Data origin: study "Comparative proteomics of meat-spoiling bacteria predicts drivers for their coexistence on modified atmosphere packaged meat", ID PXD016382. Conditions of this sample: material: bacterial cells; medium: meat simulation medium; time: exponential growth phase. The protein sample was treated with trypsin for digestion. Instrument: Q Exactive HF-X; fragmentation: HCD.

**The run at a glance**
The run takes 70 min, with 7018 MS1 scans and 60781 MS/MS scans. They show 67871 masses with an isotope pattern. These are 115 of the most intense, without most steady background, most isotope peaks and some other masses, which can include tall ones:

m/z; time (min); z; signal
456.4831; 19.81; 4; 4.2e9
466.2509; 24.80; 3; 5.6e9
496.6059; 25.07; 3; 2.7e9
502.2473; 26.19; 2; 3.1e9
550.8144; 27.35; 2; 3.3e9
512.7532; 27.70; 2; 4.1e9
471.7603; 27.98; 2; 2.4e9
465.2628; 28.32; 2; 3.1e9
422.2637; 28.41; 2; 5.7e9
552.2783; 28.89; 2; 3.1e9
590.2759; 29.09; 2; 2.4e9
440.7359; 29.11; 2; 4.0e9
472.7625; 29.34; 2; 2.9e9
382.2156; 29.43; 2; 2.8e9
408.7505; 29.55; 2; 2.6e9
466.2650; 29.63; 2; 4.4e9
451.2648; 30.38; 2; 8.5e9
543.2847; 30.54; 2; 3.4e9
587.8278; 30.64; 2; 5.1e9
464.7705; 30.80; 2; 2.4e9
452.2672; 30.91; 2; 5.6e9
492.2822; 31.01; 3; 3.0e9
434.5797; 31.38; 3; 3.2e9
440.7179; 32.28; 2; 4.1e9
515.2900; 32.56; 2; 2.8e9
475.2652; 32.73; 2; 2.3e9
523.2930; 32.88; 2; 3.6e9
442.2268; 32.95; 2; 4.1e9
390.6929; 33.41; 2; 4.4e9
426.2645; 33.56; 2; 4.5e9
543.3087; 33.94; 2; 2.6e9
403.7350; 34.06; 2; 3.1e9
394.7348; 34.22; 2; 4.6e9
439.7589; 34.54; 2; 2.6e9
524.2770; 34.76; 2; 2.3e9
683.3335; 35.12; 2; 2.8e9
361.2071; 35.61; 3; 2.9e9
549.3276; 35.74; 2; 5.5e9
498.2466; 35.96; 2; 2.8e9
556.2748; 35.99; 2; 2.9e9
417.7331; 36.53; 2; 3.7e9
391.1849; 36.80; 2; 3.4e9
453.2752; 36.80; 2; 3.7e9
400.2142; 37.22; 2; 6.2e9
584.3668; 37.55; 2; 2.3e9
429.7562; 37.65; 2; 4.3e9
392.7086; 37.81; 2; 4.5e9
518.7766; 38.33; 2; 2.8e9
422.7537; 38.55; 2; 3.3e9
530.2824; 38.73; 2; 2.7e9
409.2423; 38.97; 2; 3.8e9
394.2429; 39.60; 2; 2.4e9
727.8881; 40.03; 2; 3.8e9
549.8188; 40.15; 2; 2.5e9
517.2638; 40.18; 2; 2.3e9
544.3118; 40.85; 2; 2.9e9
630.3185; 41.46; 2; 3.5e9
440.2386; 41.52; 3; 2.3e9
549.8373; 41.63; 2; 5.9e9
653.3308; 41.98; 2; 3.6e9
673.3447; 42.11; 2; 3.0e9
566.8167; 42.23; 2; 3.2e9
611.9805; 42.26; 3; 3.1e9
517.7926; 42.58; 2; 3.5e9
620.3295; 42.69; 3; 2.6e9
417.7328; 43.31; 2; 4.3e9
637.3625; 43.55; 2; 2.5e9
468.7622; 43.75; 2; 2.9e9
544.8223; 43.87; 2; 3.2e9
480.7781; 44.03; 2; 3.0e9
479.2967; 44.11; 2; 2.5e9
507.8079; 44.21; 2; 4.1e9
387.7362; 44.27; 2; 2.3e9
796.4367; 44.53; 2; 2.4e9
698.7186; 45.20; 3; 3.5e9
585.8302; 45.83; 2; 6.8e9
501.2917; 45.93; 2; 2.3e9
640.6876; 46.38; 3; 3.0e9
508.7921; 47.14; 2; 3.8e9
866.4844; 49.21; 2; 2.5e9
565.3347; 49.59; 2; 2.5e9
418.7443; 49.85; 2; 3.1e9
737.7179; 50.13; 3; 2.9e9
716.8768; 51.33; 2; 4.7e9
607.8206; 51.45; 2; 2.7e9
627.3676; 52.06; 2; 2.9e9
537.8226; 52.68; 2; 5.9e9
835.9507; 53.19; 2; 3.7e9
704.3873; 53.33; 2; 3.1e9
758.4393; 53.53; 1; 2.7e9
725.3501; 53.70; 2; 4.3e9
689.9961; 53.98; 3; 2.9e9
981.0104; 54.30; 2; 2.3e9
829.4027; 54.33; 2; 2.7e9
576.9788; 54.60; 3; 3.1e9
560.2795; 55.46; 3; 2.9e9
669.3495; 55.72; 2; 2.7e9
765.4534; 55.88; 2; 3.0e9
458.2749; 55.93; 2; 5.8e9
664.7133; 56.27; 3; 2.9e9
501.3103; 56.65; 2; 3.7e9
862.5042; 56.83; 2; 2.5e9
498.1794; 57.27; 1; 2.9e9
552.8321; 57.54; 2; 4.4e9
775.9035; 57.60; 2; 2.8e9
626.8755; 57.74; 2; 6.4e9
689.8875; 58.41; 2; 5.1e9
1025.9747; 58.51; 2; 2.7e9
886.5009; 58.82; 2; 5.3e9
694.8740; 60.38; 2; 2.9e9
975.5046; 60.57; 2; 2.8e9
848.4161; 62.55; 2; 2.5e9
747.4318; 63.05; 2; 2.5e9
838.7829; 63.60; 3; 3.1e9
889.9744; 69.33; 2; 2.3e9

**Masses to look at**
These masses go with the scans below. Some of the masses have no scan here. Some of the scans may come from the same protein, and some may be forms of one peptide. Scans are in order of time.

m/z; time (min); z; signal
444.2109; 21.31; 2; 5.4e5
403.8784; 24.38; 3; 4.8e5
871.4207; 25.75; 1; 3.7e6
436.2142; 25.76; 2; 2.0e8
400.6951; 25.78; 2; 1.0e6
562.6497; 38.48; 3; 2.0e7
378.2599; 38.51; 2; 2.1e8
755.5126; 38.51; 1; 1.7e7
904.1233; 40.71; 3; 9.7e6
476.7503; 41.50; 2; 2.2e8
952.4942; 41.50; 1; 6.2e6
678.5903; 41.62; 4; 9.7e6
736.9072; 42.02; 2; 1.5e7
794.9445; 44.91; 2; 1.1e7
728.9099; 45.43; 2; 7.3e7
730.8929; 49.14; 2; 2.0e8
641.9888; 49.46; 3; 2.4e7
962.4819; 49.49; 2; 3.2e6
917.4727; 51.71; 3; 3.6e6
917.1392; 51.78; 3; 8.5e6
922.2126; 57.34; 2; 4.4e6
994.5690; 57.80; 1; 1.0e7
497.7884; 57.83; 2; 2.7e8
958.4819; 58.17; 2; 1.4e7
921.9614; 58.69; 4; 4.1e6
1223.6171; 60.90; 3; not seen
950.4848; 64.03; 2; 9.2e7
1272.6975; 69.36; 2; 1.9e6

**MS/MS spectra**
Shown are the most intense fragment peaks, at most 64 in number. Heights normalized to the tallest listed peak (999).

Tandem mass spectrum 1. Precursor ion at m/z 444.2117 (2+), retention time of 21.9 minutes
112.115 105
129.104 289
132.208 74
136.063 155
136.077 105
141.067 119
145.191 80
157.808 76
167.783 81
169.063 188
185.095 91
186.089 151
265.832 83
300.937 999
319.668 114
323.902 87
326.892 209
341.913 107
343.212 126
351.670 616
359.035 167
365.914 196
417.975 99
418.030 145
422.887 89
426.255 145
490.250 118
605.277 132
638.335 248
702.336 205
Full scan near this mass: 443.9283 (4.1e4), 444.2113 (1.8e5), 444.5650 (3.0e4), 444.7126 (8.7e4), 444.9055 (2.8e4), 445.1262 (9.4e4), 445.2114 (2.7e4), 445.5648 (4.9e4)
Potential peptides:
1. ANPDM(ox)PAR (99%)
From: Translation initiation factor IF-2 (infB, A0AB35FX10)
Interpreted peaks:
* 343.212 = y3
* 490.250 = y4
* 605.277 = y5
* 702.336 = y6
* 351.670 = y6²⁺
* 186.089 = b2
* 638.335 = y6-CH4SO
* 319.668 = y6-CH4SO²⁺
* 169.063 = b2-NH3

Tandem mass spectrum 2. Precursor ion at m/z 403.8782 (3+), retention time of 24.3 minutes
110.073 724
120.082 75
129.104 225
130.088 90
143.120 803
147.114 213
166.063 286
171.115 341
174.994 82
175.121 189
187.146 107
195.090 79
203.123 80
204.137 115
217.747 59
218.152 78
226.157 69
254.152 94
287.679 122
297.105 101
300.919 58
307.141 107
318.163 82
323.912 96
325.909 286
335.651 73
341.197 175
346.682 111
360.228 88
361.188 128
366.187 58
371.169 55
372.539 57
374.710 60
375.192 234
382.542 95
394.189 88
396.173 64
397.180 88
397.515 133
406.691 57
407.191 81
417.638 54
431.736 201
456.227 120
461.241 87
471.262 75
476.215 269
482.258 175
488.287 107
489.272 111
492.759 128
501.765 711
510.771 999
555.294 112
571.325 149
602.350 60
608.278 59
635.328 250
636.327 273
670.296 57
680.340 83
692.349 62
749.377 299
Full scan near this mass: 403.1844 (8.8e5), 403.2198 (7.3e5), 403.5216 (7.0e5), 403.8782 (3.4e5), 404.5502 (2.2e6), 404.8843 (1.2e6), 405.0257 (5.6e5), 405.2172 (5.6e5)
Potential peptides:
1. VTIM(ox)GHVDHGK (99%)
From: Translation initiation factor IF-2 (infB, A0AB35FX10)
Interpreted peaks:
* 147.114 = y1
* 204.137 = y2
* 341.197 = y3
* 456.227 = y4
* 555.294 = y5
* 692.349 = y6
* 346.682 = y6²⁺
* 749.377 = y7
* 375.192 = y7²⁺
* 129.104 = y1-H2O
* 130.088 = y1-NH3
* 366.187 = y7-H2O²⁺
* 382.542 = parent-CH4SO³⁺
* 110.073 = immonium H

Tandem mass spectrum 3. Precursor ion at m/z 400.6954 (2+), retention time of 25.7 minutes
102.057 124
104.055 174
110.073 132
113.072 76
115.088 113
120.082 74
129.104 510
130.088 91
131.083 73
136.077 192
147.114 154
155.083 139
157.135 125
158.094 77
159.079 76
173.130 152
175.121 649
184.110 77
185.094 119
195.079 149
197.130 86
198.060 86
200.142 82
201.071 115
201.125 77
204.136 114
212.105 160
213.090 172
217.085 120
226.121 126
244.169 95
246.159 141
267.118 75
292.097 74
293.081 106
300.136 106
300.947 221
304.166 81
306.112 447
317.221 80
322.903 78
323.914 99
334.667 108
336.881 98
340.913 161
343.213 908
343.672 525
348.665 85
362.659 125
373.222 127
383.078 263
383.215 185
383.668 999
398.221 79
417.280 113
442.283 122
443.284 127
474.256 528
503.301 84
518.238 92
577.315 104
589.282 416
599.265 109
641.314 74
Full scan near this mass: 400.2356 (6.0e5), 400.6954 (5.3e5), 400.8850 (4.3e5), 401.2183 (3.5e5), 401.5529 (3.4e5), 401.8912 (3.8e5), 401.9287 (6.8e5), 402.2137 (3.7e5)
Potential peptides:
1. NPDMPAR (99%)
From: Translation initiation factor IF-2 (infB, A0AB35FX10)
Interpreted peaks:
* 175.121 = y1
* 246.159 = y2
* 343.213 = y3
* 474.256 = y4
* 589.282 = y5
* 343.672 = y6²⁺
* 212.105 = b2
* 158.094 = y1-NH3
* 334.667 = y6-H2O²⁺
* 195.079 = b2-NH3
* 184.110 = a2
* 104.055 = immonium M

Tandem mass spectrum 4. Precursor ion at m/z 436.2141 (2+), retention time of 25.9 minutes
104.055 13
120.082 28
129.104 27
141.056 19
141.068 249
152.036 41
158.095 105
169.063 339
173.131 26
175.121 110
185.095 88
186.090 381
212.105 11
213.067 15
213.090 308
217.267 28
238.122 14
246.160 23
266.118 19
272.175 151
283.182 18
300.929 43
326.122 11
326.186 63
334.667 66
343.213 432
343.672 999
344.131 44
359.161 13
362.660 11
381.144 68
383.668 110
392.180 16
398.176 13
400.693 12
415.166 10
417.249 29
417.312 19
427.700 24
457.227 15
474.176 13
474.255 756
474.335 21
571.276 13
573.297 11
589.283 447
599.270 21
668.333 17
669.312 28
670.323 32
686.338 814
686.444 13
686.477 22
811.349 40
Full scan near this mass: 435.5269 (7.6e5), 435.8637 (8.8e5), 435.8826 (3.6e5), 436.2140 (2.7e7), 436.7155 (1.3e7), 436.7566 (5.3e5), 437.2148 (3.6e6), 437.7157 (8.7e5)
Against scan 1, this peptide measures about 16.00 Da lighter. Recurring here: scan 1's b2 and y3. Shifted by that mass, divided by the ion's charge: scan 1's y4 to 474.255, y5 to 589.283, y6 to 686.338, y6²⁺ to 343.672.
Potential peptides:
1. ANPDMPAR (99%)
From: Translation initiation factor IF-2 (infB, A0AB35FX10)
Interpreted peaks:
* 175.121 = y1
* 246.160 = y2
* 343.213 = y3
* 474.255 = y4
* 589.283 = y5
* 686.338 = y6
* 343.672 = y6²⁺
* 400.693 = y7²⁺
* 186.090 = b2
* 398.176 = b4
* 326.186 = y3-NH3
* 457.227 = y4-NH3
* 571.276 = y5-H2O
* 668.333 = y6-H2O
* 669.312 = y6-NH3
* 334.667 = y6-H2O²⁺
* 392.180 = y7-NH3²⁺
* 169.063 = b2-NH3
* 266.118 = b3-NH3
* 381.144 = b4-NH3
* 158.095 = a2
* 427.700 = parent-NH3²⁺
* 185.095 = internal PD-CO
* 212.105 = internal NP
* 213.090 = internal PD
* 344.131 = internal PDM
* 104.055 = immonium M

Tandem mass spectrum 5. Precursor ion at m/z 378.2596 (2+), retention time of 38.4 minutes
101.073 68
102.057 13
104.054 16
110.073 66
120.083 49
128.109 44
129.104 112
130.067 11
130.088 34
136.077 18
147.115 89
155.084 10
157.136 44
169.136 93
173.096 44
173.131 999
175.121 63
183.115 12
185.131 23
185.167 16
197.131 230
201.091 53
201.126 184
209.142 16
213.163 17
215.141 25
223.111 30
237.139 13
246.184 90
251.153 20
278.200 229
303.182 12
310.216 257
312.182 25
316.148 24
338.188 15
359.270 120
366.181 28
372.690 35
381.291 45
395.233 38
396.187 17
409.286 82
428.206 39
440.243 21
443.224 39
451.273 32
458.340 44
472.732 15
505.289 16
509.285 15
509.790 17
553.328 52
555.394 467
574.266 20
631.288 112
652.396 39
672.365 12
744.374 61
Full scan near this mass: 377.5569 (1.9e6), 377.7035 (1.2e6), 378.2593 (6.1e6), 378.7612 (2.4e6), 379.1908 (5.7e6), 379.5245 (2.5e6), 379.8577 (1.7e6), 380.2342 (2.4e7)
Potential peptides:
1. TVPVIVK (99%)
From: Translation initiation factor IF-2 (infB, A0AB35FX10)
Interpreted peaks:
* 147.115 = y1
* 246.184 = y2
* 359.270 = y3
* 458.340 = y4
* 555.394 = y5
* 278.200 = y5²⁺
* 201.126 = b2
* 129.104 = y1-H2O
* 130.088 = y1-NH3
* 183.115 = b2-H2O
* 173.131 = a2
* 169.136 = internal VP-CO
* 185.167 = internal VI-CO
* 197.131 = internal VP
* 213.163 = internal VI
* 310.216 = internal PVI
* 409.286 = internal VPVI

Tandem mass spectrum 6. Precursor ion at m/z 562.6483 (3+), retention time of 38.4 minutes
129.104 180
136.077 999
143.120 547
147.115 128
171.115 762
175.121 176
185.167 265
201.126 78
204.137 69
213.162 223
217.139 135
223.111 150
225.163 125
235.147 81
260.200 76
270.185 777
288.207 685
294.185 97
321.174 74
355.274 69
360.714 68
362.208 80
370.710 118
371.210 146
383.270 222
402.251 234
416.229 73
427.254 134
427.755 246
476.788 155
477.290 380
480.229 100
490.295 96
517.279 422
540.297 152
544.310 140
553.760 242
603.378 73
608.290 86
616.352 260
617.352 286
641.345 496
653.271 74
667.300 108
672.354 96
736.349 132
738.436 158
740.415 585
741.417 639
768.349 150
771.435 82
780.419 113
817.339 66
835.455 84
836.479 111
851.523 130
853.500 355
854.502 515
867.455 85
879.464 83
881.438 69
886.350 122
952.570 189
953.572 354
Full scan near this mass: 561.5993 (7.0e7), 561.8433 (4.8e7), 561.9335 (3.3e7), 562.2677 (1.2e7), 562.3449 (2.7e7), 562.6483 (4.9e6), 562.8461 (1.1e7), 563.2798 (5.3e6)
Potential peptides:
1. GRGPVATVLVQQGTM(ox)R (90%)
From: Translation initiation factor IF-2 (infB, A0AB35FX10)
Interpreted peaks:
* 175.121 = y1
* 480.229 = y4
* 608.290 = y5
* 736.349 = y6
* 738.436 = b8
* 851.523 = b9
* 416.229 = y4-CH4SO
* 672.354 = y6-CH4SO
* 360.714 = b8-H2O²⁺
Another precursor seems to contribute: NTHGADGYSYVDLNR [z=3] - y3 402.251, y4 517.279, y5 616.352, b7 653.271

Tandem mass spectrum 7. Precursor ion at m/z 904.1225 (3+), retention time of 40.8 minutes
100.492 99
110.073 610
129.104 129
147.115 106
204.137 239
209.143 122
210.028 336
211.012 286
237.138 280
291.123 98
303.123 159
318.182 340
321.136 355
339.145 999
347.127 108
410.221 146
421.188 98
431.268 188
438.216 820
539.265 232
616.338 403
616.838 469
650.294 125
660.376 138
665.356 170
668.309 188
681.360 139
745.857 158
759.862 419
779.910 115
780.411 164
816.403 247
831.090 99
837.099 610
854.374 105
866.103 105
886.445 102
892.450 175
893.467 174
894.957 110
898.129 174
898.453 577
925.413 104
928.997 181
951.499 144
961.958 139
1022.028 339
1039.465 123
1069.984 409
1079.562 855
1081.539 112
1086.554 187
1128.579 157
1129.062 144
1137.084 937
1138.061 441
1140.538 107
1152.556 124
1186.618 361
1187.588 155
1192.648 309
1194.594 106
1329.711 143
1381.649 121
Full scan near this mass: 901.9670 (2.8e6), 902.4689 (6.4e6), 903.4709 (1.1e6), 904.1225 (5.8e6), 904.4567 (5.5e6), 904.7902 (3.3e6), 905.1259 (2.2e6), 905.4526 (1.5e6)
Potential peptides:
1. NSHVTEGEAGGITQHIGAYQTQLNGK (99%)
From: Translation initiation factor IF-2 (infB, A0AB35FX10)
Interpreted peaks:
* 147.115 = y1
* 204.137 = y2
* 318.182 = y3
* 431.268 = y4
* 660.376 = y6
* 951.499 = y8
* 1079.562 = y10
* 1192.648 = y11
* 1329.711 = y12
* 665.356 = y12²⁺
* 779.910 = y14²⁺
* 893.467 = y17²⁺
* 928.997 = y18²⁺
* 1022.028 = y20²⁺
* 1086.554 = y21²⁺
* 1137.084 = y22²⁺
* 1186.618 = y23²⁺
* 837.099 = y24³⁺
* 866.103 = y25³⁺
* 339.145 = b3
* 438.216 = b4
* 539.265 = b5
* 668.309 = b6
* 854.374 = b8
* 925.413 = b9
* 1039.465 = b11
* 1152.556 = b12
* 1381.649 = b14
* 759.862 = b15²⁺
* 816.403 = b16²⁺
* 961.958 = b19²⁺
* 1140.538 = b22²⁺
* 129.104 = y1-H2O
* 321.136 = b3-H2O
* 421.188 = b4-NH3
* 650.294 = b6-H2O
* 410.221 = a4
* 898.129 = parent-H2O³⁺
* 898.453 = parent-NH3³⁺
* 209.143 = internal HV-CO
* 237.138 = internal HV
* 110.073 = immonium H
* 780.411 = y14²⁺ M+1

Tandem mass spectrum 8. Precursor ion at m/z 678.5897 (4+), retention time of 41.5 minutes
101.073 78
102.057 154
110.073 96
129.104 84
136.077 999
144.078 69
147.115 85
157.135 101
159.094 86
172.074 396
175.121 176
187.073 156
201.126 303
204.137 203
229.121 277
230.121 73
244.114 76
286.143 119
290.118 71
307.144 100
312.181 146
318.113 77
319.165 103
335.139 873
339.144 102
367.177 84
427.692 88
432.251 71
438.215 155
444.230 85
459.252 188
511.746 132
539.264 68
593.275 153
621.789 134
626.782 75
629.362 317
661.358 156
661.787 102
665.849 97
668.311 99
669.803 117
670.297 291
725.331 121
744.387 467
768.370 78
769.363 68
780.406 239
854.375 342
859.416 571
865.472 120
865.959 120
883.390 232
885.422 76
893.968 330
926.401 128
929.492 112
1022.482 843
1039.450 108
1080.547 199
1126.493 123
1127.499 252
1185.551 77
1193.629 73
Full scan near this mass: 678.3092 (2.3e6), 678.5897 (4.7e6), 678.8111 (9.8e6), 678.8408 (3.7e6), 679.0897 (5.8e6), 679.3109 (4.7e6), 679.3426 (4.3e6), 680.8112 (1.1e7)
Relative to scan 7, this peptide measures about 0.98 Da heavier. The peaks in common include that scan's b3, b4, b5, b6, b8, b11, y1 and y2. Moved by the same mass: that scan's y3 to 319.165, y4 to 432.251, y6 to 661.358, y10 to 1080.547, y11 to 1193.629.
Potential peptides:
1. NSHVTEGEAGGITQHIGAYQTQLN(deam)GK (99%)
From: Translation initiation factor IF-2 (infB, A0AB35FX10)
Interpreted peaks:
* 147.115 = y1
* 204.137 = y2
* 319.165 = y3
* 432.251 = y4
* 661.358 = y6
* 1080.547 = y10
* 1193.629 = y11
* 665.849 = y12²⁺
* 444.230 = y12³⁺
* 780.406 = y14²⁺
* 893.968 = y17²⁺
* 929.492 = y18²⁺
* 339.144 = b3
* 438.215 = b4
* 539.264 = b5
* 668.311 = b6
* 725.331 = b7
* 854.375 = b8
* 427.692 = b8²⁺
* 1039.450 = b11
* 129.104 = y1-H2O
* 286.143 = internal LN(deam)G
* 367.177 = internal TQH
* 101.073 = immonium Q
* 102.057 = immonium E
* 110.073 = immonium H
* 136.077 = immonium Y

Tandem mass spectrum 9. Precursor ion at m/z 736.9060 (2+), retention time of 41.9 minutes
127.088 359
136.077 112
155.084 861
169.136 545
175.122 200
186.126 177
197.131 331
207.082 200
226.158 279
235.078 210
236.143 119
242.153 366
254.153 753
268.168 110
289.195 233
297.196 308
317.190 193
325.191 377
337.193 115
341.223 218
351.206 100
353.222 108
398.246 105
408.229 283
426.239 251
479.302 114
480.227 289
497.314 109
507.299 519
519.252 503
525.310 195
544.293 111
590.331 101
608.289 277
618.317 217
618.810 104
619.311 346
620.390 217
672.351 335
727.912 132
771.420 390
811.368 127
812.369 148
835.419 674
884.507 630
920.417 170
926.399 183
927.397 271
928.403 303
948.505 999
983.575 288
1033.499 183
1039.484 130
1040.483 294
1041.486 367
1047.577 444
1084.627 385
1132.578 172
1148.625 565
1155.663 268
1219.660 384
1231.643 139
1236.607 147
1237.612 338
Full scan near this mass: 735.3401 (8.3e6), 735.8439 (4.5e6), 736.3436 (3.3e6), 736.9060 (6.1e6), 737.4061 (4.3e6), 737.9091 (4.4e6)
Compared with scan 6, the neutral mass is about 213.13 Da lighter. Shared peaks include scan 6's y1, y4 and y5. Moved by the same mass: that scan's b8 to 525.310 (b6 here).
Potential peptides:
1. GPVATVLVQQGTM(ox)R (99%)
From: Translation initiation factor IF-2 (infB, A0AB35FX10)
Interpreted peaks:
* 175.122 = y1
* 480.227 = y4
* 608.289 = y5
* 835.419 = y7
* 948.505 = y8
* 1047.577 = y9
* 1148.625 = y10
* 1219.660 = y11
* 155.084 = b2
* 254.153 = b3
* 325.191 = b4
* 426.239 = b5
* 525.310 = b6
* 544.293 = y5-CH4SO
* 672.351 = y6-CH4SO
* 771.420 = y7-CH4SO
* 884.507 = y8-CH4SO
* 983.575 = y9-CH4SO
* 1084.627 = y10-CH4SO
* 1155.663 = y11-CH4SO
* 236.143 = b3-H2O
* 408.229 = b5-H2O
* 507.299 = b6-H2O
* 620.390 = b7-H2O
* 127.088 = a2
* 226.158 = a3
* 297.196 = a4
* 398.246 = a5
* 497.314 = a6
* 169.136 = internal PV-CO
* 197.131 = internal PV
* 268.168 = internal PVA
Another precursor seems to contribute: LQVVINTTQADDR [z=2] - b2 242.153, b3 341.223, y8 920.417, y9 1033.499, y10 1132.578, y11 1231.643

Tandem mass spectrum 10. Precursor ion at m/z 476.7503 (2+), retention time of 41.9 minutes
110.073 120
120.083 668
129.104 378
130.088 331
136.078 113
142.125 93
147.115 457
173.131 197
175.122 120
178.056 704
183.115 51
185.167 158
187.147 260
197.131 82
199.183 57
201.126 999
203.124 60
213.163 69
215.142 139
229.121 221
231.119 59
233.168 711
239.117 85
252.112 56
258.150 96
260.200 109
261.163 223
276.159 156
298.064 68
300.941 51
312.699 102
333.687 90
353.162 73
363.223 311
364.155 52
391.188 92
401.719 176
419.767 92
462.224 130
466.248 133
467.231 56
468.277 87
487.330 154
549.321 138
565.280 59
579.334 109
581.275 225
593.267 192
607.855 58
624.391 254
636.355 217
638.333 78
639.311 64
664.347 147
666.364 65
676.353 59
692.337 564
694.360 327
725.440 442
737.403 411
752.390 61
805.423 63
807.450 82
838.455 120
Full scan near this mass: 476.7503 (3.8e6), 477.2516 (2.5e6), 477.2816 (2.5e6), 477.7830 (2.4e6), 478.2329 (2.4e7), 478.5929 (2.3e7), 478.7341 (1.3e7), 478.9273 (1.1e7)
Potential peptides:
1. FIVMADEK (99%)
From: Translation initiation factor IF-2 (infB, A0AB35FX10)
Interpreted peaks:
* 147.115 = y1
* 276.159 = y2
* 391.188 = y3
* 462.224 = y4
* 593.267 = y5
* 692.337 = y6
* 805.423 = y7
* 261.163 = b2
* 129.104 = y1-H2O
* 130.088 = y1-NH3
* 258.150 = y2-H2O
* 233.168 = a2
* 120.083 = immonium F
Another precursor seems to contribute: DLTHNLLK [z=2] - b2 229.121, y2 260.200, b4 467.231, y4 487.330, b5 581.275, y5 624.391, b6 694.360, y6 725.440, b7 807.450

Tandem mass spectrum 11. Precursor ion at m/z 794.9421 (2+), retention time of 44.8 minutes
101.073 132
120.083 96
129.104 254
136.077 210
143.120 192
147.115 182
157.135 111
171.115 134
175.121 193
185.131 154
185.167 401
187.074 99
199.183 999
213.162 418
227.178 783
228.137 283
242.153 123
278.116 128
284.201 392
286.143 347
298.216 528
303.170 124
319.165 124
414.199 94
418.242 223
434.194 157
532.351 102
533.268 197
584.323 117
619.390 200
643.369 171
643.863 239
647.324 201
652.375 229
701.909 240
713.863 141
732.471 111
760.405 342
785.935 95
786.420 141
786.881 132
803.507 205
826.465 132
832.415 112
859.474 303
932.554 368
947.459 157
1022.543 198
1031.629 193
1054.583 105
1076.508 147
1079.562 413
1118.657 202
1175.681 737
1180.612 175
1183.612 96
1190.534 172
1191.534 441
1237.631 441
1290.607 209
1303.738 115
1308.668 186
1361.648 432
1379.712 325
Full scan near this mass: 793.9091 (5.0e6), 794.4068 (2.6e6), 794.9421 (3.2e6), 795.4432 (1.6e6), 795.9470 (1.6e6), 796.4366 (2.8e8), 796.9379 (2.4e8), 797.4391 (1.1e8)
Potential peptides:
1. ADVQGSVEALSGSLKK (99%)
From: Translation initiation factor IF-2 (infB, A0AB35FX10)
Interpreted peaks:
* 147.115 = y1
* 532.351 = y5
* 619.390 = y6
* 732.471 = y7
* 803.507 = y8
* 932.554 = y9
* 1031.629 = y10
* 1118.657 = y11
* 1175.681 = y12
* 1303.738 = y13
* 652.375 = y13²⁺
* 701.909 = y14²⁺
* 187.074 = b2
* 286.143 = b3
* 414.199 = b4
* 129.104 = y1-H2O
* 643.369 = y13-H2O²⁺
* 643.863 = y13-NH3²⁺
* 785.935 = parent-H2O²⁺
* 786.420 = parent-NH3²⁺
* 101.073 = immonium Q
Another precursor seems to contribute: LIAVDENGEIVDGDK [z=2] - b2 227.178, b3 298.216, y3 319.165, y4 434.194, y5 533.268, y8 832.415, y11 1190.534

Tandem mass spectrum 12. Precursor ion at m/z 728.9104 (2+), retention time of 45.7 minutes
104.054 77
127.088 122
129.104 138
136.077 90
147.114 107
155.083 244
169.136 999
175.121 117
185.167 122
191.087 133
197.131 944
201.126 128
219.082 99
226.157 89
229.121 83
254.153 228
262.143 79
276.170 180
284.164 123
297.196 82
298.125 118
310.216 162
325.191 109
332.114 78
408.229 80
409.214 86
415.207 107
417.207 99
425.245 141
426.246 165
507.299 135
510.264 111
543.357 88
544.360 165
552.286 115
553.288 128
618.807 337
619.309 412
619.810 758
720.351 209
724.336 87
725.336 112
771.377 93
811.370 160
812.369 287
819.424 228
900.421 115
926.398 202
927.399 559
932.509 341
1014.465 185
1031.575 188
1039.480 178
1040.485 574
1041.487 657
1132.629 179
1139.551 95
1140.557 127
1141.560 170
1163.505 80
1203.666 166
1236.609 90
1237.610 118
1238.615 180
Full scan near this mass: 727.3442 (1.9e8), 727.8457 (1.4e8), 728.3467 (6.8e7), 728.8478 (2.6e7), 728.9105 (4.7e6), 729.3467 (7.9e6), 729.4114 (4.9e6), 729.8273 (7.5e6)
Compared with scan 9, this peptide measures about 15.99 Da lighter. Shared peaks include that scan's b2, b3, b4 and y1. Moved by the same mass: that scan's y7 to 819.424, y8 to 932.509, y9 to 1031.575, y10 to 1132.629, y11 to 1203.666.
Potential peptides:
1. GPVATVLVQQGTMR (99%)
From: Translation initiation factor IF-2 (infB, A0AB35FX10)
Interpreted peaks:
* 175.121 = y1
* 720.351 = y6
* 819.424 = y7
* 932.509 = y8
* 1031.575 = y9
* 1132.629 = y10
* 1203.666 = y11
* 155.083 = b2
* 254.153 = b3
* 325.191 = b4
* 408.229 = b5-H2O
* 507.299 = b6-H2O
* 127.088 = a2
* 226.157 = a3
* 297.196 = a4
* 104.054 = immonium M
Another precursor seems to contribute: MSPVIDSGDFETR [z=2] - b2 219.082, y2 276.170, b4 415.207, y4 552.286, y6 724.336, y7 811.370, y8 926.398, y9 1039.480

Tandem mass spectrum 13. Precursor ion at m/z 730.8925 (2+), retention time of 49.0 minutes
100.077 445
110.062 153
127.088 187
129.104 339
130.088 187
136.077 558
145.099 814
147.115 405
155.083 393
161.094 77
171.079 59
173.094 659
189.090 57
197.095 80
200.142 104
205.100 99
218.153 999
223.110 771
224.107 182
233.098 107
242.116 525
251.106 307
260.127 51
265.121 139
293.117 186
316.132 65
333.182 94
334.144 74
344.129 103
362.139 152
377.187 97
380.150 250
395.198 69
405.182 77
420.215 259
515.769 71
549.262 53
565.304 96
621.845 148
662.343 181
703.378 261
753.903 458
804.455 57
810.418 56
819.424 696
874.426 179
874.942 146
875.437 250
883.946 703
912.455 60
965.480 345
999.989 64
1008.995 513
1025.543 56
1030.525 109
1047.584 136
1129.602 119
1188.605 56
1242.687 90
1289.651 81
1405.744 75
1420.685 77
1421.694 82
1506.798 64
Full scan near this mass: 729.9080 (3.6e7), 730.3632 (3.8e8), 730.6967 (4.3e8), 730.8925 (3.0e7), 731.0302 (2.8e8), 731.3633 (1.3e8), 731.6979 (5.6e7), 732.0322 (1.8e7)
Relative to scan 11, this peptide measures about 128.10 Da lighter. Shared peaks include scan 11's y1. Moved by the same mass: that scan's y9 to 804.455 (y8 here), y12 to 1047.584 (y11 here).
Potential peptides:
1. ADVQGSVEALSGSLK (60%)
From: Translation initiation factor IF-2 (infB, A0AB35FX10), if the peptide is right
Interpreted peaks:
* 147.115 = y1
* 804.455 = y8
* 1047.584 = y11
* 129.104 = y1-H2O
* 130.088 = y1-NH3
* 1030.525 = y11-NH3
* 515.769 = y11-NH3²⁺

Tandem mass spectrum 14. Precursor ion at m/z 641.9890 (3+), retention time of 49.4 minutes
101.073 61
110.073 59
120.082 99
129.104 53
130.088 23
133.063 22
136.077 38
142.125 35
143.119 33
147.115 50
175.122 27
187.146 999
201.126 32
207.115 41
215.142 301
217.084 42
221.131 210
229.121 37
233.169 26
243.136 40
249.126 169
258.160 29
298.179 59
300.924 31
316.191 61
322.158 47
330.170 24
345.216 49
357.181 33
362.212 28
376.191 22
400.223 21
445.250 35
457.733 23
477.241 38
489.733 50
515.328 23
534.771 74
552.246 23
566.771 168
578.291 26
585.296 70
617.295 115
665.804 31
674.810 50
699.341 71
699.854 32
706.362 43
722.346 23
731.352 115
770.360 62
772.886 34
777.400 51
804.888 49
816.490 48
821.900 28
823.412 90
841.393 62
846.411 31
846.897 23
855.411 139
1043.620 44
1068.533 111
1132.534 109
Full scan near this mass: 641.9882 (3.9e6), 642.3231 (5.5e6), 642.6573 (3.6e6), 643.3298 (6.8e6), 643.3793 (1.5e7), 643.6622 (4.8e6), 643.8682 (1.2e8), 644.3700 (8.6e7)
Potential peptides:
1. TITFLDTPGHAAFTEM(ox)R (99%)
From: Translation initiation factor IF-2 (infB, A0AB35FX10)
Interpreted peaks:
* 175.122 = y1
* 322.158 = y2
* 770.360 = y6
* 841.393 = y7
* 489.733 = y8²⁺
* 1132.534 = y10
* 566.771 = y10²⁺
* 617.295 = y11²⁺
* 674.810 = y12²⁺
* 731.352 = y13²⁺
* 804.888 = y14²⁺
* 855.411 = y15²⁺
* 215.142 = b2
* 316.191 = b3
* 258.160 = y2-CH4SO
* 706.362 = y6-CH4SO
* 777.400 = y7-CH4SO
* 457.733 = y8-CH4SO²⁺
* 1068.533 = y10-CH4SO
* 534.771 = y10-CH4SO²⁺
* 585.296 = y11-CH4SO²⁺
* 665.804 = y12-H2O²⁺
* 722.346 = y13-H2O²⁺
* 772.886 = y14-CH4SO²⁺
* 823.412 = y15-CH4SO²⁺
* 846.411 = y15-H2O²⁺
* 846.897 = y15-NH3²⁺
* 298.179 = b3-H2O
* 445.250 = b4-H2O
* 187.146 = a2
* 201.126 = internal LD-CO
* 217.084 = internal DT
* 221.131 = internal TF-CO
* 229.121 = internal LD
* 249.126 = internal TF
* 330.170 = internal LDT
* 362.212 = internal ITF
* 376.191 = internal FLD
* 477.241 = internal TFLD
* 110.073 = immonium H
* 120.082 = immonium F

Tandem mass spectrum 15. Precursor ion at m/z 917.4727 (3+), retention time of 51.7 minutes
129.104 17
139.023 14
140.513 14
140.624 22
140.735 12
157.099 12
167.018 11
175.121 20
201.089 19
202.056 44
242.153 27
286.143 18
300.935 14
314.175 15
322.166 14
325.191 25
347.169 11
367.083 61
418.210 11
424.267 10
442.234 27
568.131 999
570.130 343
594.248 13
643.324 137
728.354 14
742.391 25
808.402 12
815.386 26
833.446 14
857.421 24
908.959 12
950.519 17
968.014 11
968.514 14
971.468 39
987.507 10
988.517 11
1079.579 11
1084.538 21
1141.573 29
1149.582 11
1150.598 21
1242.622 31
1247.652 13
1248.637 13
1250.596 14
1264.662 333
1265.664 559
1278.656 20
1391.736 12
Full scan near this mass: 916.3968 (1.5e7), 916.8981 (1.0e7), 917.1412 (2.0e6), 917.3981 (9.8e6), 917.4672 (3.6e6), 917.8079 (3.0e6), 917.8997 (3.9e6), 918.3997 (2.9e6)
Potential peptides:
1. GVELEEASPATPVQVTGLNDVPQAGDR selected as M+1 (99%)
From: Translation initiation factor IF-2 (infB, A0AB35FX10)
Interpreted peaks:
* 175.121 = y1
* 347.169 = y3
* 418.210 = y4
* 643.324 = y6
* 322.166 = y6²⁺
* 742.391 = y7
* 857.421 = y8
* 971.468 = y9
* 1141.573 = y11
* 1242.622 = y12
* 833.446 = y16²⁺
* 968.014 = y19²⁺
* 157.099 = b2
* 286.143 = b3
* 728.354 = b7
* 815.386 = b8
* 1084.538 = b11
* 129.104 = a2
* 968.514 = y19²⁺ M+1

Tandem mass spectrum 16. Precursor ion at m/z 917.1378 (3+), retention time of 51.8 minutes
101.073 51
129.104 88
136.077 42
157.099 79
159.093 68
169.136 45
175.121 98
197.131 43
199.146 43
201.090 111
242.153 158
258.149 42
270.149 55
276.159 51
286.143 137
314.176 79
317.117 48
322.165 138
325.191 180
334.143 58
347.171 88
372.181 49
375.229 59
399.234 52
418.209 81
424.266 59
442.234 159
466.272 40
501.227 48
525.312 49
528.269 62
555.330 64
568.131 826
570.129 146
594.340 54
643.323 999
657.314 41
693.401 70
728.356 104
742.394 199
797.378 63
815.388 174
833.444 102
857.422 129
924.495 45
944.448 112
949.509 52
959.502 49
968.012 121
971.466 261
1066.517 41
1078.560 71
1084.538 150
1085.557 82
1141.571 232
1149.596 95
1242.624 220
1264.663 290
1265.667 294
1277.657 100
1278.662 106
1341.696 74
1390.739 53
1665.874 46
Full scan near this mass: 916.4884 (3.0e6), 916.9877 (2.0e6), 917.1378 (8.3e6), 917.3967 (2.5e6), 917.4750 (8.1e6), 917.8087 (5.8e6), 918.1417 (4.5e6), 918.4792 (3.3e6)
Potential peptides:
1. GVELEEASPATPVQVTGLNDVPQAGDR (99%)
From: Translation initiation factor IF-2 (infB, A0AB35FX10)
Interpreted peaks:
* 175.121 = y1
* 347.171 = y3
* 418.209 = y4
* 643.323 = y6
* 322.165 = y6²⁺
* 742.394 = y7
* 857.422 = y8
* 971.466 = y9
* 1141.571 = y11
* 1242.624 = y12
* 1341.696 = y13
* 1665.874 = y16
* 833.444 = y16²⁺
* 968.012 = y19²⁺
* 157.099 = b2
* 286.143 = b3
* 528.269 = b5
* 657.314 = b6
* 728.356 = b7
* 815.388 = b8
* 1084.538 = b11
* 959.502 = y19-NH3²⁺
* 797.378 = b8-H2O
* 1066.517 = b11-H2O
* 129.104 = a2
* 258.149 = a3
* 169.136 = internal PV-CO
* 197.131 = internal PV
* 201.090 = internal EA
* 270.149 = internal PAT
* 325.191 = internal PVQ
* 372.181 = internal ELE
* 442.234 = internal LNDV
* 466.272 = internal PATPV
* 501.227 = internal ELEE
* 525.312 = internal PVQVT
* 101.073 = immonium Q

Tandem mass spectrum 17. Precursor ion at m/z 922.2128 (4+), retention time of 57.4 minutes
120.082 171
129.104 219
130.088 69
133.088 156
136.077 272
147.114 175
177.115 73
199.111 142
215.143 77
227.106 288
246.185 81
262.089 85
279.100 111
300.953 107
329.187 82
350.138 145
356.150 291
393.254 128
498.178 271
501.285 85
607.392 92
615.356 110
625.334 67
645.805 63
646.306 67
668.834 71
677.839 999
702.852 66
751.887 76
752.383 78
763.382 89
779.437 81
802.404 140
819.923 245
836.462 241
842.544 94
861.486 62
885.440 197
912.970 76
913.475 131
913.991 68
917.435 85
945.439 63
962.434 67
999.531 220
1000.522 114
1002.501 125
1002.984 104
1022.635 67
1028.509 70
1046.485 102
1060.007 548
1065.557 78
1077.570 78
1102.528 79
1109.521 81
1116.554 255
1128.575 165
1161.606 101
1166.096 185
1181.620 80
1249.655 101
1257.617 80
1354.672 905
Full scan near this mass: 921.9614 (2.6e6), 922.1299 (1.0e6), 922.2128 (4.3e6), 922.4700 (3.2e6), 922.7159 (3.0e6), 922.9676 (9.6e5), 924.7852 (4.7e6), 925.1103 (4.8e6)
Potential peptides:
1. IDKPGAKPDDVM(ox)NQLMAYDLVPEEYGGDTIFVK selected as M+1 (75%)
2. IDKP(ox)GAKPDDVMNQLMAYDLVPEEYGGDTIFVK selected as M+1 (20%)
These differ only in where the modification sits.
From: Translation initiation factor IF-2 (infB, A0AB35FX10)
Interpreted peaks, assuming the first:
* 147.114 = y1
* 246.185 = y2
* 393.254 = y3
* 607.392 = y5
* 779.437 = y7
* 836.462 = y8
* 999.531 = y9
* 1128.575 = y10
* 1257.617 = y11
* 1354.672 = y12
* 677.839 = y12²⁺
* 763.382 = b14²⁺
* 819.923 = b15²⁺
* 885.440 = b16²⁺
* 1002.501 = b18²⁺
* 1060.007 = b19²⁺
* 1116.554 = b20²⁺
* 1166.096 = b21²⁺
* 129.104 = y1-H2O
* 130.088 = y1-NH3
* 668.834 = y12-H2O²⁺
* 199.111 = internal PE-CO
* 215.143 = internal TI
* 227.106 = internal PE
* 262.089 = internal M(ox)N
* 279.100 = internal YD
* 350.138 = internal AYD
* 356.150 = internal PEE
* 120.082 = immonium F
* 136.077 = immonium Y

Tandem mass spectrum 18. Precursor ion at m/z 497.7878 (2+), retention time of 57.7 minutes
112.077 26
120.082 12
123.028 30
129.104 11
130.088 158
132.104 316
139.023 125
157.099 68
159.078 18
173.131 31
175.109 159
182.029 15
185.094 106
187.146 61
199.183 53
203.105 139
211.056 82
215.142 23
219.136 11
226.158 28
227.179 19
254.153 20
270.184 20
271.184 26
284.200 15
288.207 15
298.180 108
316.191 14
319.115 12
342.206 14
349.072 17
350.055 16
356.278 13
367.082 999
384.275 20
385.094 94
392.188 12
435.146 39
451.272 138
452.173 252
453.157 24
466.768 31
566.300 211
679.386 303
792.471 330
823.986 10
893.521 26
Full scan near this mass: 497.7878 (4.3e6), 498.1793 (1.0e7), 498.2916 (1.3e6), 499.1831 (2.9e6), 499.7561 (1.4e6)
Potential peptides:
1. TTLLDYLR (99%)
From: Translation initiation factor IF-2 (infB, A0AB35FX10)
Interpreted peaks:
* 288.207 = y2
* 451.272 = y3
* 566.300 = y4
* 679.386 = y5
* 792.471 = y6
* 893.521 = y7
* 203.105 = b2
* 316.191 = b3
* 185.094 = b2-H2O
* 298.180 = b3-H2O
* 175.109 = a2
* 342.206 = internal LLD
* 392.188 = internal LDY

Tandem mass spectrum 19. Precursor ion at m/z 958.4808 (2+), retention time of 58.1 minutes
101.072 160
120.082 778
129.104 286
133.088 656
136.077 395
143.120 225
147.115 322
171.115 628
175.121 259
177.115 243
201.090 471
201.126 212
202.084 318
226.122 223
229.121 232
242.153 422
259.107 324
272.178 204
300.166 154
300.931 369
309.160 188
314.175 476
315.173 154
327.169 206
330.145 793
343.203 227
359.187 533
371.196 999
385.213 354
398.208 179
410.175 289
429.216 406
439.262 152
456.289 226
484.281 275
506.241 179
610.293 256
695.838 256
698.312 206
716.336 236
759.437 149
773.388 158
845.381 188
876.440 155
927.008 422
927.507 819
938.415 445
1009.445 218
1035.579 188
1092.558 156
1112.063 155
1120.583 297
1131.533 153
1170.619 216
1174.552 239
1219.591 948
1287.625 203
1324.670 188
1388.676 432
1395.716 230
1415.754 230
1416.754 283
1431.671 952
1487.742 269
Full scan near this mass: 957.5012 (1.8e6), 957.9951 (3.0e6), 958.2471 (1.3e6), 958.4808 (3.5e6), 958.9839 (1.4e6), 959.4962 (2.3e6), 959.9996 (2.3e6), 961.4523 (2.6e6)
Potential peptides:
1. NSGAVVTLDTLFSTM(ox)SEK (99%)
From: Translation initiation factor IF-2 (infB, A0AB35FX10)
Interpreted peaks:
* 147.115 = y1
* 698.312 = y6
* 845.381 = y7
* 1174.552 = y10
* 1287.625 = y11
* 1388.676 = y12
* 1487.742 = y13
* 202.084 = b2
* 259.107 = b3
* 330.145 = b4
* 429.216 = b5
* 129.104 = y1-H2O
* 120.082 = immonium F

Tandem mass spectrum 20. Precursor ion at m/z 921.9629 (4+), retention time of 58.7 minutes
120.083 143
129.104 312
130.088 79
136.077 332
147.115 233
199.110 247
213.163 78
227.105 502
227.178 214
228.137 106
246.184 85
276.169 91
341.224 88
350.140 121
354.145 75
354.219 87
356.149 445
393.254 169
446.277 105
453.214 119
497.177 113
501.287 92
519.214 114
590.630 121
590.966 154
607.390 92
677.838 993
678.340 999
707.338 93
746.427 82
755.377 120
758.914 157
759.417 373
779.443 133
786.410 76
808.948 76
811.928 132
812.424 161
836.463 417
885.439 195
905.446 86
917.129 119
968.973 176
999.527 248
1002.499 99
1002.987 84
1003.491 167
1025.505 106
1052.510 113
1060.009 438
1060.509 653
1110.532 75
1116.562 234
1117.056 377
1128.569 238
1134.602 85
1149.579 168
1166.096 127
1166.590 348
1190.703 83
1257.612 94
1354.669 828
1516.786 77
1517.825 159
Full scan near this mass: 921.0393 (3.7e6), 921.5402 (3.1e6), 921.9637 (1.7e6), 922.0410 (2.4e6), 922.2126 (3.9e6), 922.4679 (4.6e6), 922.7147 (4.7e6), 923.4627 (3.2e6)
Potential peptides:
1. IDKPGAKPDDVMNQLM(ox)AYDLVPEEYGGDTIFVK (98%)
From: Translation initiation factor IF-2 (infB, A0AB35FX10)
Interpreted peaks:
* 147.115 = y1
* 246.184 = y2
* 393.254 = y3
* 607.390 = y5
* 779.443 = y7
* 836.463 = y8
* 999.527 = y9
* 1128.569 = y10
* 1257.612 = y11
* 1354.669 = y12
* 677.838 = y12²⁺
* 755.377 = b14²⁺
* 811.928 = b15²⁺
* 885.439 = b16²⁺
* 590.630 = b16³⁺
* 1002.499 = b18²⁺
* 1060.009 = b19²⁺
* 1116.562 = b20²⁺
* 1166.096 = b21²⁺
* 1060.509 = b29³⁺
* 129.104 = y1-H2O
* 130.088 = y1-NH3
* 199.110 = internal PE-CO
* 213.163 = internal LV
* 227.105 = internal PE
* 350.140 = internal AYD
* 354.219 = internal KPGA
* 356.149 = internal PEE
* 497.177 = internal M(ox)AYD
* 519.214 = internal PEEY
* 120.083 = immonium F
* 136.077 = immonium Y
* 590.966 = b16³⁺ M+1
* 678.340 = y12²⁺ M+1
* 812.424 = b15²⁺ M+1
* 1117.056 = b20²⁺ M+1

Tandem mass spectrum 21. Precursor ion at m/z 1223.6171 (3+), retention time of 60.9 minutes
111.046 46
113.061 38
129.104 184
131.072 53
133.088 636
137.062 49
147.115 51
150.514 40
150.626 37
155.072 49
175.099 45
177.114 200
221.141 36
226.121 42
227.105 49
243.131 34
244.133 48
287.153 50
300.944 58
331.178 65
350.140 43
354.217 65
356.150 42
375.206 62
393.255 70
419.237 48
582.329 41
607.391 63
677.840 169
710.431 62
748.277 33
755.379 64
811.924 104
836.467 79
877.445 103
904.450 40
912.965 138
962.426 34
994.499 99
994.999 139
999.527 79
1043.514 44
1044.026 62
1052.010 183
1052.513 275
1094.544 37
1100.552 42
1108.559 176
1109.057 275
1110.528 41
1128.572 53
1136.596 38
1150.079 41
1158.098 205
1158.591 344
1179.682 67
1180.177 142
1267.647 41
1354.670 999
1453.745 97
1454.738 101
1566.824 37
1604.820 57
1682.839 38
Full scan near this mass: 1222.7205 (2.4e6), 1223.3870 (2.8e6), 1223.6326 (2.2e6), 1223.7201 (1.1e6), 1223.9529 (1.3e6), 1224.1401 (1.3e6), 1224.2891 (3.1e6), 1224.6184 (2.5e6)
Compared with scan 20, the neutral mass is about 15.99 Da lighter. Recurring here: that scan's y1, y3, y5, y8, y9, y10, y12 and y12²⁺. Shifted by that mass, divided by the ion's charge: that scan's b16²⁺ to 877.445, b18²⁺ to 994.499, b19²⁺ to 1052.010, b20²⁺ to 1108.559, b21²⁺ to 1158.098.
Potential peptides:
1. IDKPGAKPDDVMNQLMAYDLVPEEYGGDTIFVK (99%)
From: Translation initiation factor IF-2 (infB, A0AB35FX10)
Interpreted peaks:
* 147.115 = y1
* 393.255 = y3
* 607.391 = y5
* 836.467 = y8
* 999.527 = y9
* 1128.572 = y10
* 1354.670 = y12
* 677.840 = y12²⁺
* 1453.745 = y13
* 1566.824 = y14
* 582.329 = b6
* 710.431 = b7
* 1267.647 = b12
* 755.379 = b14²⁺
* 811.924 = b15²⁺
* 877.445 = b16²⁺
* 912.965 = b17²⁺
* 994.499 = b18²⁺
* 1052.010 = b19²⁺
* 1108.559 = b20²⁺
* 1158.098 = b21²⁺
* 129.104 = y1-H2O
* 1604.820 = b15-H2O
* 904.450 = b17-NH3²⁺
* 226.121 = internal PGA
* 227.105 = internal PE
* 244.133 = internal DK
* 350.140 = internal AYD
* 354.217 = internal KPGA
* 356.150 = internal PEE
* 994.999 = b18²⁺ M+1
* 1052.513 = b19²⁺ M+1
* 1109.057 = b20²⁺ M+1
* 1158.591 = b21²⁺ M+1
* 1454.738 = y13 M+1

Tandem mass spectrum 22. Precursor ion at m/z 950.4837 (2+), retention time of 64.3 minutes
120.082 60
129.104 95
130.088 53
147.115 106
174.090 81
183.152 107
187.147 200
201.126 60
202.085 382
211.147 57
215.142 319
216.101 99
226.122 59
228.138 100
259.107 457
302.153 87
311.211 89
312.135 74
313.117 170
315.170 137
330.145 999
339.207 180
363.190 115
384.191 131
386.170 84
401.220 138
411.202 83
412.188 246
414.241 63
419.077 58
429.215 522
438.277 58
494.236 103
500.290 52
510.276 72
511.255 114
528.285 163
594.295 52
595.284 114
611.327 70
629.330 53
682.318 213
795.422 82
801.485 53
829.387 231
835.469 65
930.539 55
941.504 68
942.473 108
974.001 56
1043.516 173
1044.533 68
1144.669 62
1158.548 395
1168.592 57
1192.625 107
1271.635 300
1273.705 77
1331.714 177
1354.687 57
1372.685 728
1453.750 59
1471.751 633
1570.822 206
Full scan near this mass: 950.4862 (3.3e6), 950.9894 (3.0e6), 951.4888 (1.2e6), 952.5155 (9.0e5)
Relative to scan 19, this peptide measures about 15.99 Da lighter. Shared peaks include that scan's b2, b3, b4, b5 and y1. Shifted by that mass: scan 19's y6 to 682.318, y7 to 829.387, y10 to 1158.548, y11 to 1271.635, y12 to 1372.685.
Potential peptides:
1. NSGAVVTLDTLFSTMSEK (99%)
From: Translation initiation factor IF-2 (infB, A0AB35FX10)
Interpreted peaks:
* 147.115 = y1
* 363.190 = y3
* 494.236 = y4
* 595.284 = y5
* 682.318 = y6
* 829.387 = y7
* 942.473 = y8
* 1043.516 = y9
* 1158.548 = y10
* 1271.635 = y11
* 1372.685 = y12
* 1471.751 = y13
* 1570.822 = y14
* 202.085 = b2
* 259.107 = b3
* 330.145 = b4
* 429.215 = b5
* 528.285 = b6
* 629.330 = b7
* 129.104 = y1-H2O
* 130.088 = y1-NH3
* 1453.750 = y13-H2O
* 312.135 = b4-H2O
* 313.117 = b4-NH3
* 411.202 = b5-H2O
* 412.188 = b5-NH3
* 510.276 = b6-H2O
* 511.255 = b6-NH3
* 611.327 = b7-H2O
* 174.090 = a2
* 401.220 = a5
* 500.290 = a6
* 187.147 = internal TL-CO
* 201.126 = internal VT
* 215.142 = internal TL
* 216.101 = internal SGA
* 228.138 = internal GAV
* 315.170 = internal SGAV
* 120.082 = immonium F

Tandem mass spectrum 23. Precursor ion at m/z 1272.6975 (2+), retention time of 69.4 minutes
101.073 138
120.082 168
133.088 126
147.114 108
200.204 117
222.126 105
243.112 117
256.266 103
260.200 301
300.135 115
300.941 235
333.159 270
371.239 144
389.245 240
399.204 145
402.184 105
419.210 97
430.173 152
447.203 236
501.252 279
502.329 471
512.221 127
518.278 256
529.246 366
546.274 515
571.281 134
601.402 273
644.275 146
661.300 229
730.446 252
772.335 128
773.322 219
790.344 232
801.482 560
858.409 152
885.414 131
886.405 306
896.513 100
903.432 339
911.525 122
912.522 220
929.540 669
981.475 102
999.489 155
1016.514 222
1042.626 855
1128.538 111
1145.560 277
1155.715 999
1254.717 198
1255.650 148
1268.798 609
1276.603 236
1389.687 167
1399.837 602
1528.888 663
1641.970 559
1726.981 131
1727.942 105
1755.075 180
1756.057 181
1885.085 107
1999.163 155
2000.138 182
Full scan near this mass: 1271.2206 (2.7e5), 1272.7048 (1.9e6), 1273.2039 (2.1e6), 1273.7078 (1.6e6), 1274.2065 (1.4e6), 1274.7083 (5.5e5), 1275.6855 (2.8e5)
Potential peptides:
1. FGQNVDELLEMILLQAEVLELK (98%)
From: Translation initiation factor IF-2 (infB, A0AB35FX10)
Interpreted peaks:
* 147.114 = y1
* 260.200 = y2
* 389.245 = y3
* 502.329 = y4
* 601.402 = y5
* 730.446 = y6
* 801.482 = y7
* 929.540 = y8
* 1042.626 = y9
* 1155.715 = y10
* 1268.798 = y11
* 1399.837 = y12
* 1528.888 = y13
* 1641.970 = y14
* 333.159 = b3
* 447.203 = b4
* 546.274 = b5
* 661.300 = b6
* 790.344 = b7
* 903.432 = b8
* 1016.514 = b9
* 1145.560 = b10
* 1276.603 = b11
* 1389.687 = b12
* 911.525 = y8-H2O
* 912.522 = y8-NH3
* 430.173 = b4-NH3
* 529.246 = b5-NH3
* 644.275 = b6-NH3
* 772.335 = b7-H2O
* 773.322 = b7-NH3
* 885.414 = b8-H2O
* 886.405 = b8-NH3
* 999.489 = b9-NH3
* 1128.538 = b10-NH3
* 419.210 = a4
* 518.278 = a5
* 243.112 = internal QN
* 300.135 = internal GQN
* 399.204 = internal GQNV
* 101.073 = immonium Q
* 120.082 = immonium F

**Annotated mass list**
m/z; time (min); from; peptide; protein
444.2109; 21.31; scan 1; ANPDM(ox)PAR; infB
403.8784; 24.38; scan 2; VTIM(ox)GHVDHGK; infB
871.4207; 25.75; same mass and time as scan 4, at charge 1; ANPDMPAR; infB
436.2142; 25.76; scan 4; ANPDMPAR; infB
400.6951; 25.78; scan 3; NPDMPAR; infB
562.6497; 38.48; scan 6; GRGPVATVLVQQGTM(ox)R; infB
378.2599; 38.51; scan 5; TVPVIVK; infB
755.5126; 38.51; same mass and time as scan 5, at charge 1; TVPVIVK; infB
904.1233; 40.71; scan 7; NSHVTEGEAGGITQHIGAYQTQLNGK; infB
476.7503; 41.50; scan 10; FIVMADEK; infB
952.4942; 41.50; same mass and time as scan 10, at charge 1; FIVMADEK; infB
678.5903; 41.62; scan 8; NSHVTEGEAGGITQHIGAYQTQLN(deam)GK; infB
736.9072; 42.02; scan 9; GPVATVLVQQGTM(ox)R; infB
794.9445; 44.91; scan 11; ADVQGSVEALSGSLKK; infB
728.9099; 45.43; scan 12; GPVATVLVQQGTMR; infB
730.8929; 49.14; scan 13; ADVQGSVEALSGSLK (uncertain); infB, if the peptide is right
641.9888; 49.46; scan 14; TITFLDTPGHAAFTEM(ox)R; infB
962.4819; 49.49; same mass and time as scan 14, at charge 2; TITFLDTPGHAAFTEM(ox)R; infB
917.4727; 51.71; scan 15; GVELEEASPATPVQVTGLNDVPQAGDR selected as M+1; infB
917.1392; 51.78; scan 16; GVELEEASPATPVQVTGLNDVPQAGDR; infB
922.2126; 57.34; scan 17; IDKPGAKPDDVM(ox)NQLMAYDLVPEEYGGDTIFVK selected as M+1 (site uncertain); infB
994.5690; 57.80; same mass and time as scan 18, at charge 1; TTLLDYLR; infB
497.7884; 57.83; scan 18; TTLLDYLR; infB
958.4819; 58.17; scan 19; NSGAVVTLDTLFSTM(ox)SEK; infB
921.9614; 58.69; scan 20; IDKPGAKPDDVMNQLM(ox)AYDLVPEEYGGDTIFVK; infB
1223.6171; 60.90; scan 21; IDKPGAKPDDVMNQLMAYDLVPEEYGGDTIFVK; infB
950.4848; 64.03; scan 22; NSGAVVTLDTLFSTMSEK; infB
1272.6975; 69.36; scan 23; FGQNVDELLEMILLQAEVLELK; infB

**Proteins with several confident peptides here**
- Scans 1, 2, 3, 4, 5, 6, 7, 8, 9, 10, 11, 12, 14, 15, 16, 17, 18, 19, 20, 21, 22 and 23: 15 peptides of Translation initiation factor IF-2 (infB, A0AB35FX10). These scans cover residues 342-403, 448-480, 485-514, 525-540, 562-596, 615-632 and 636-658 of its 836 residues. Scan 13 may belong here too.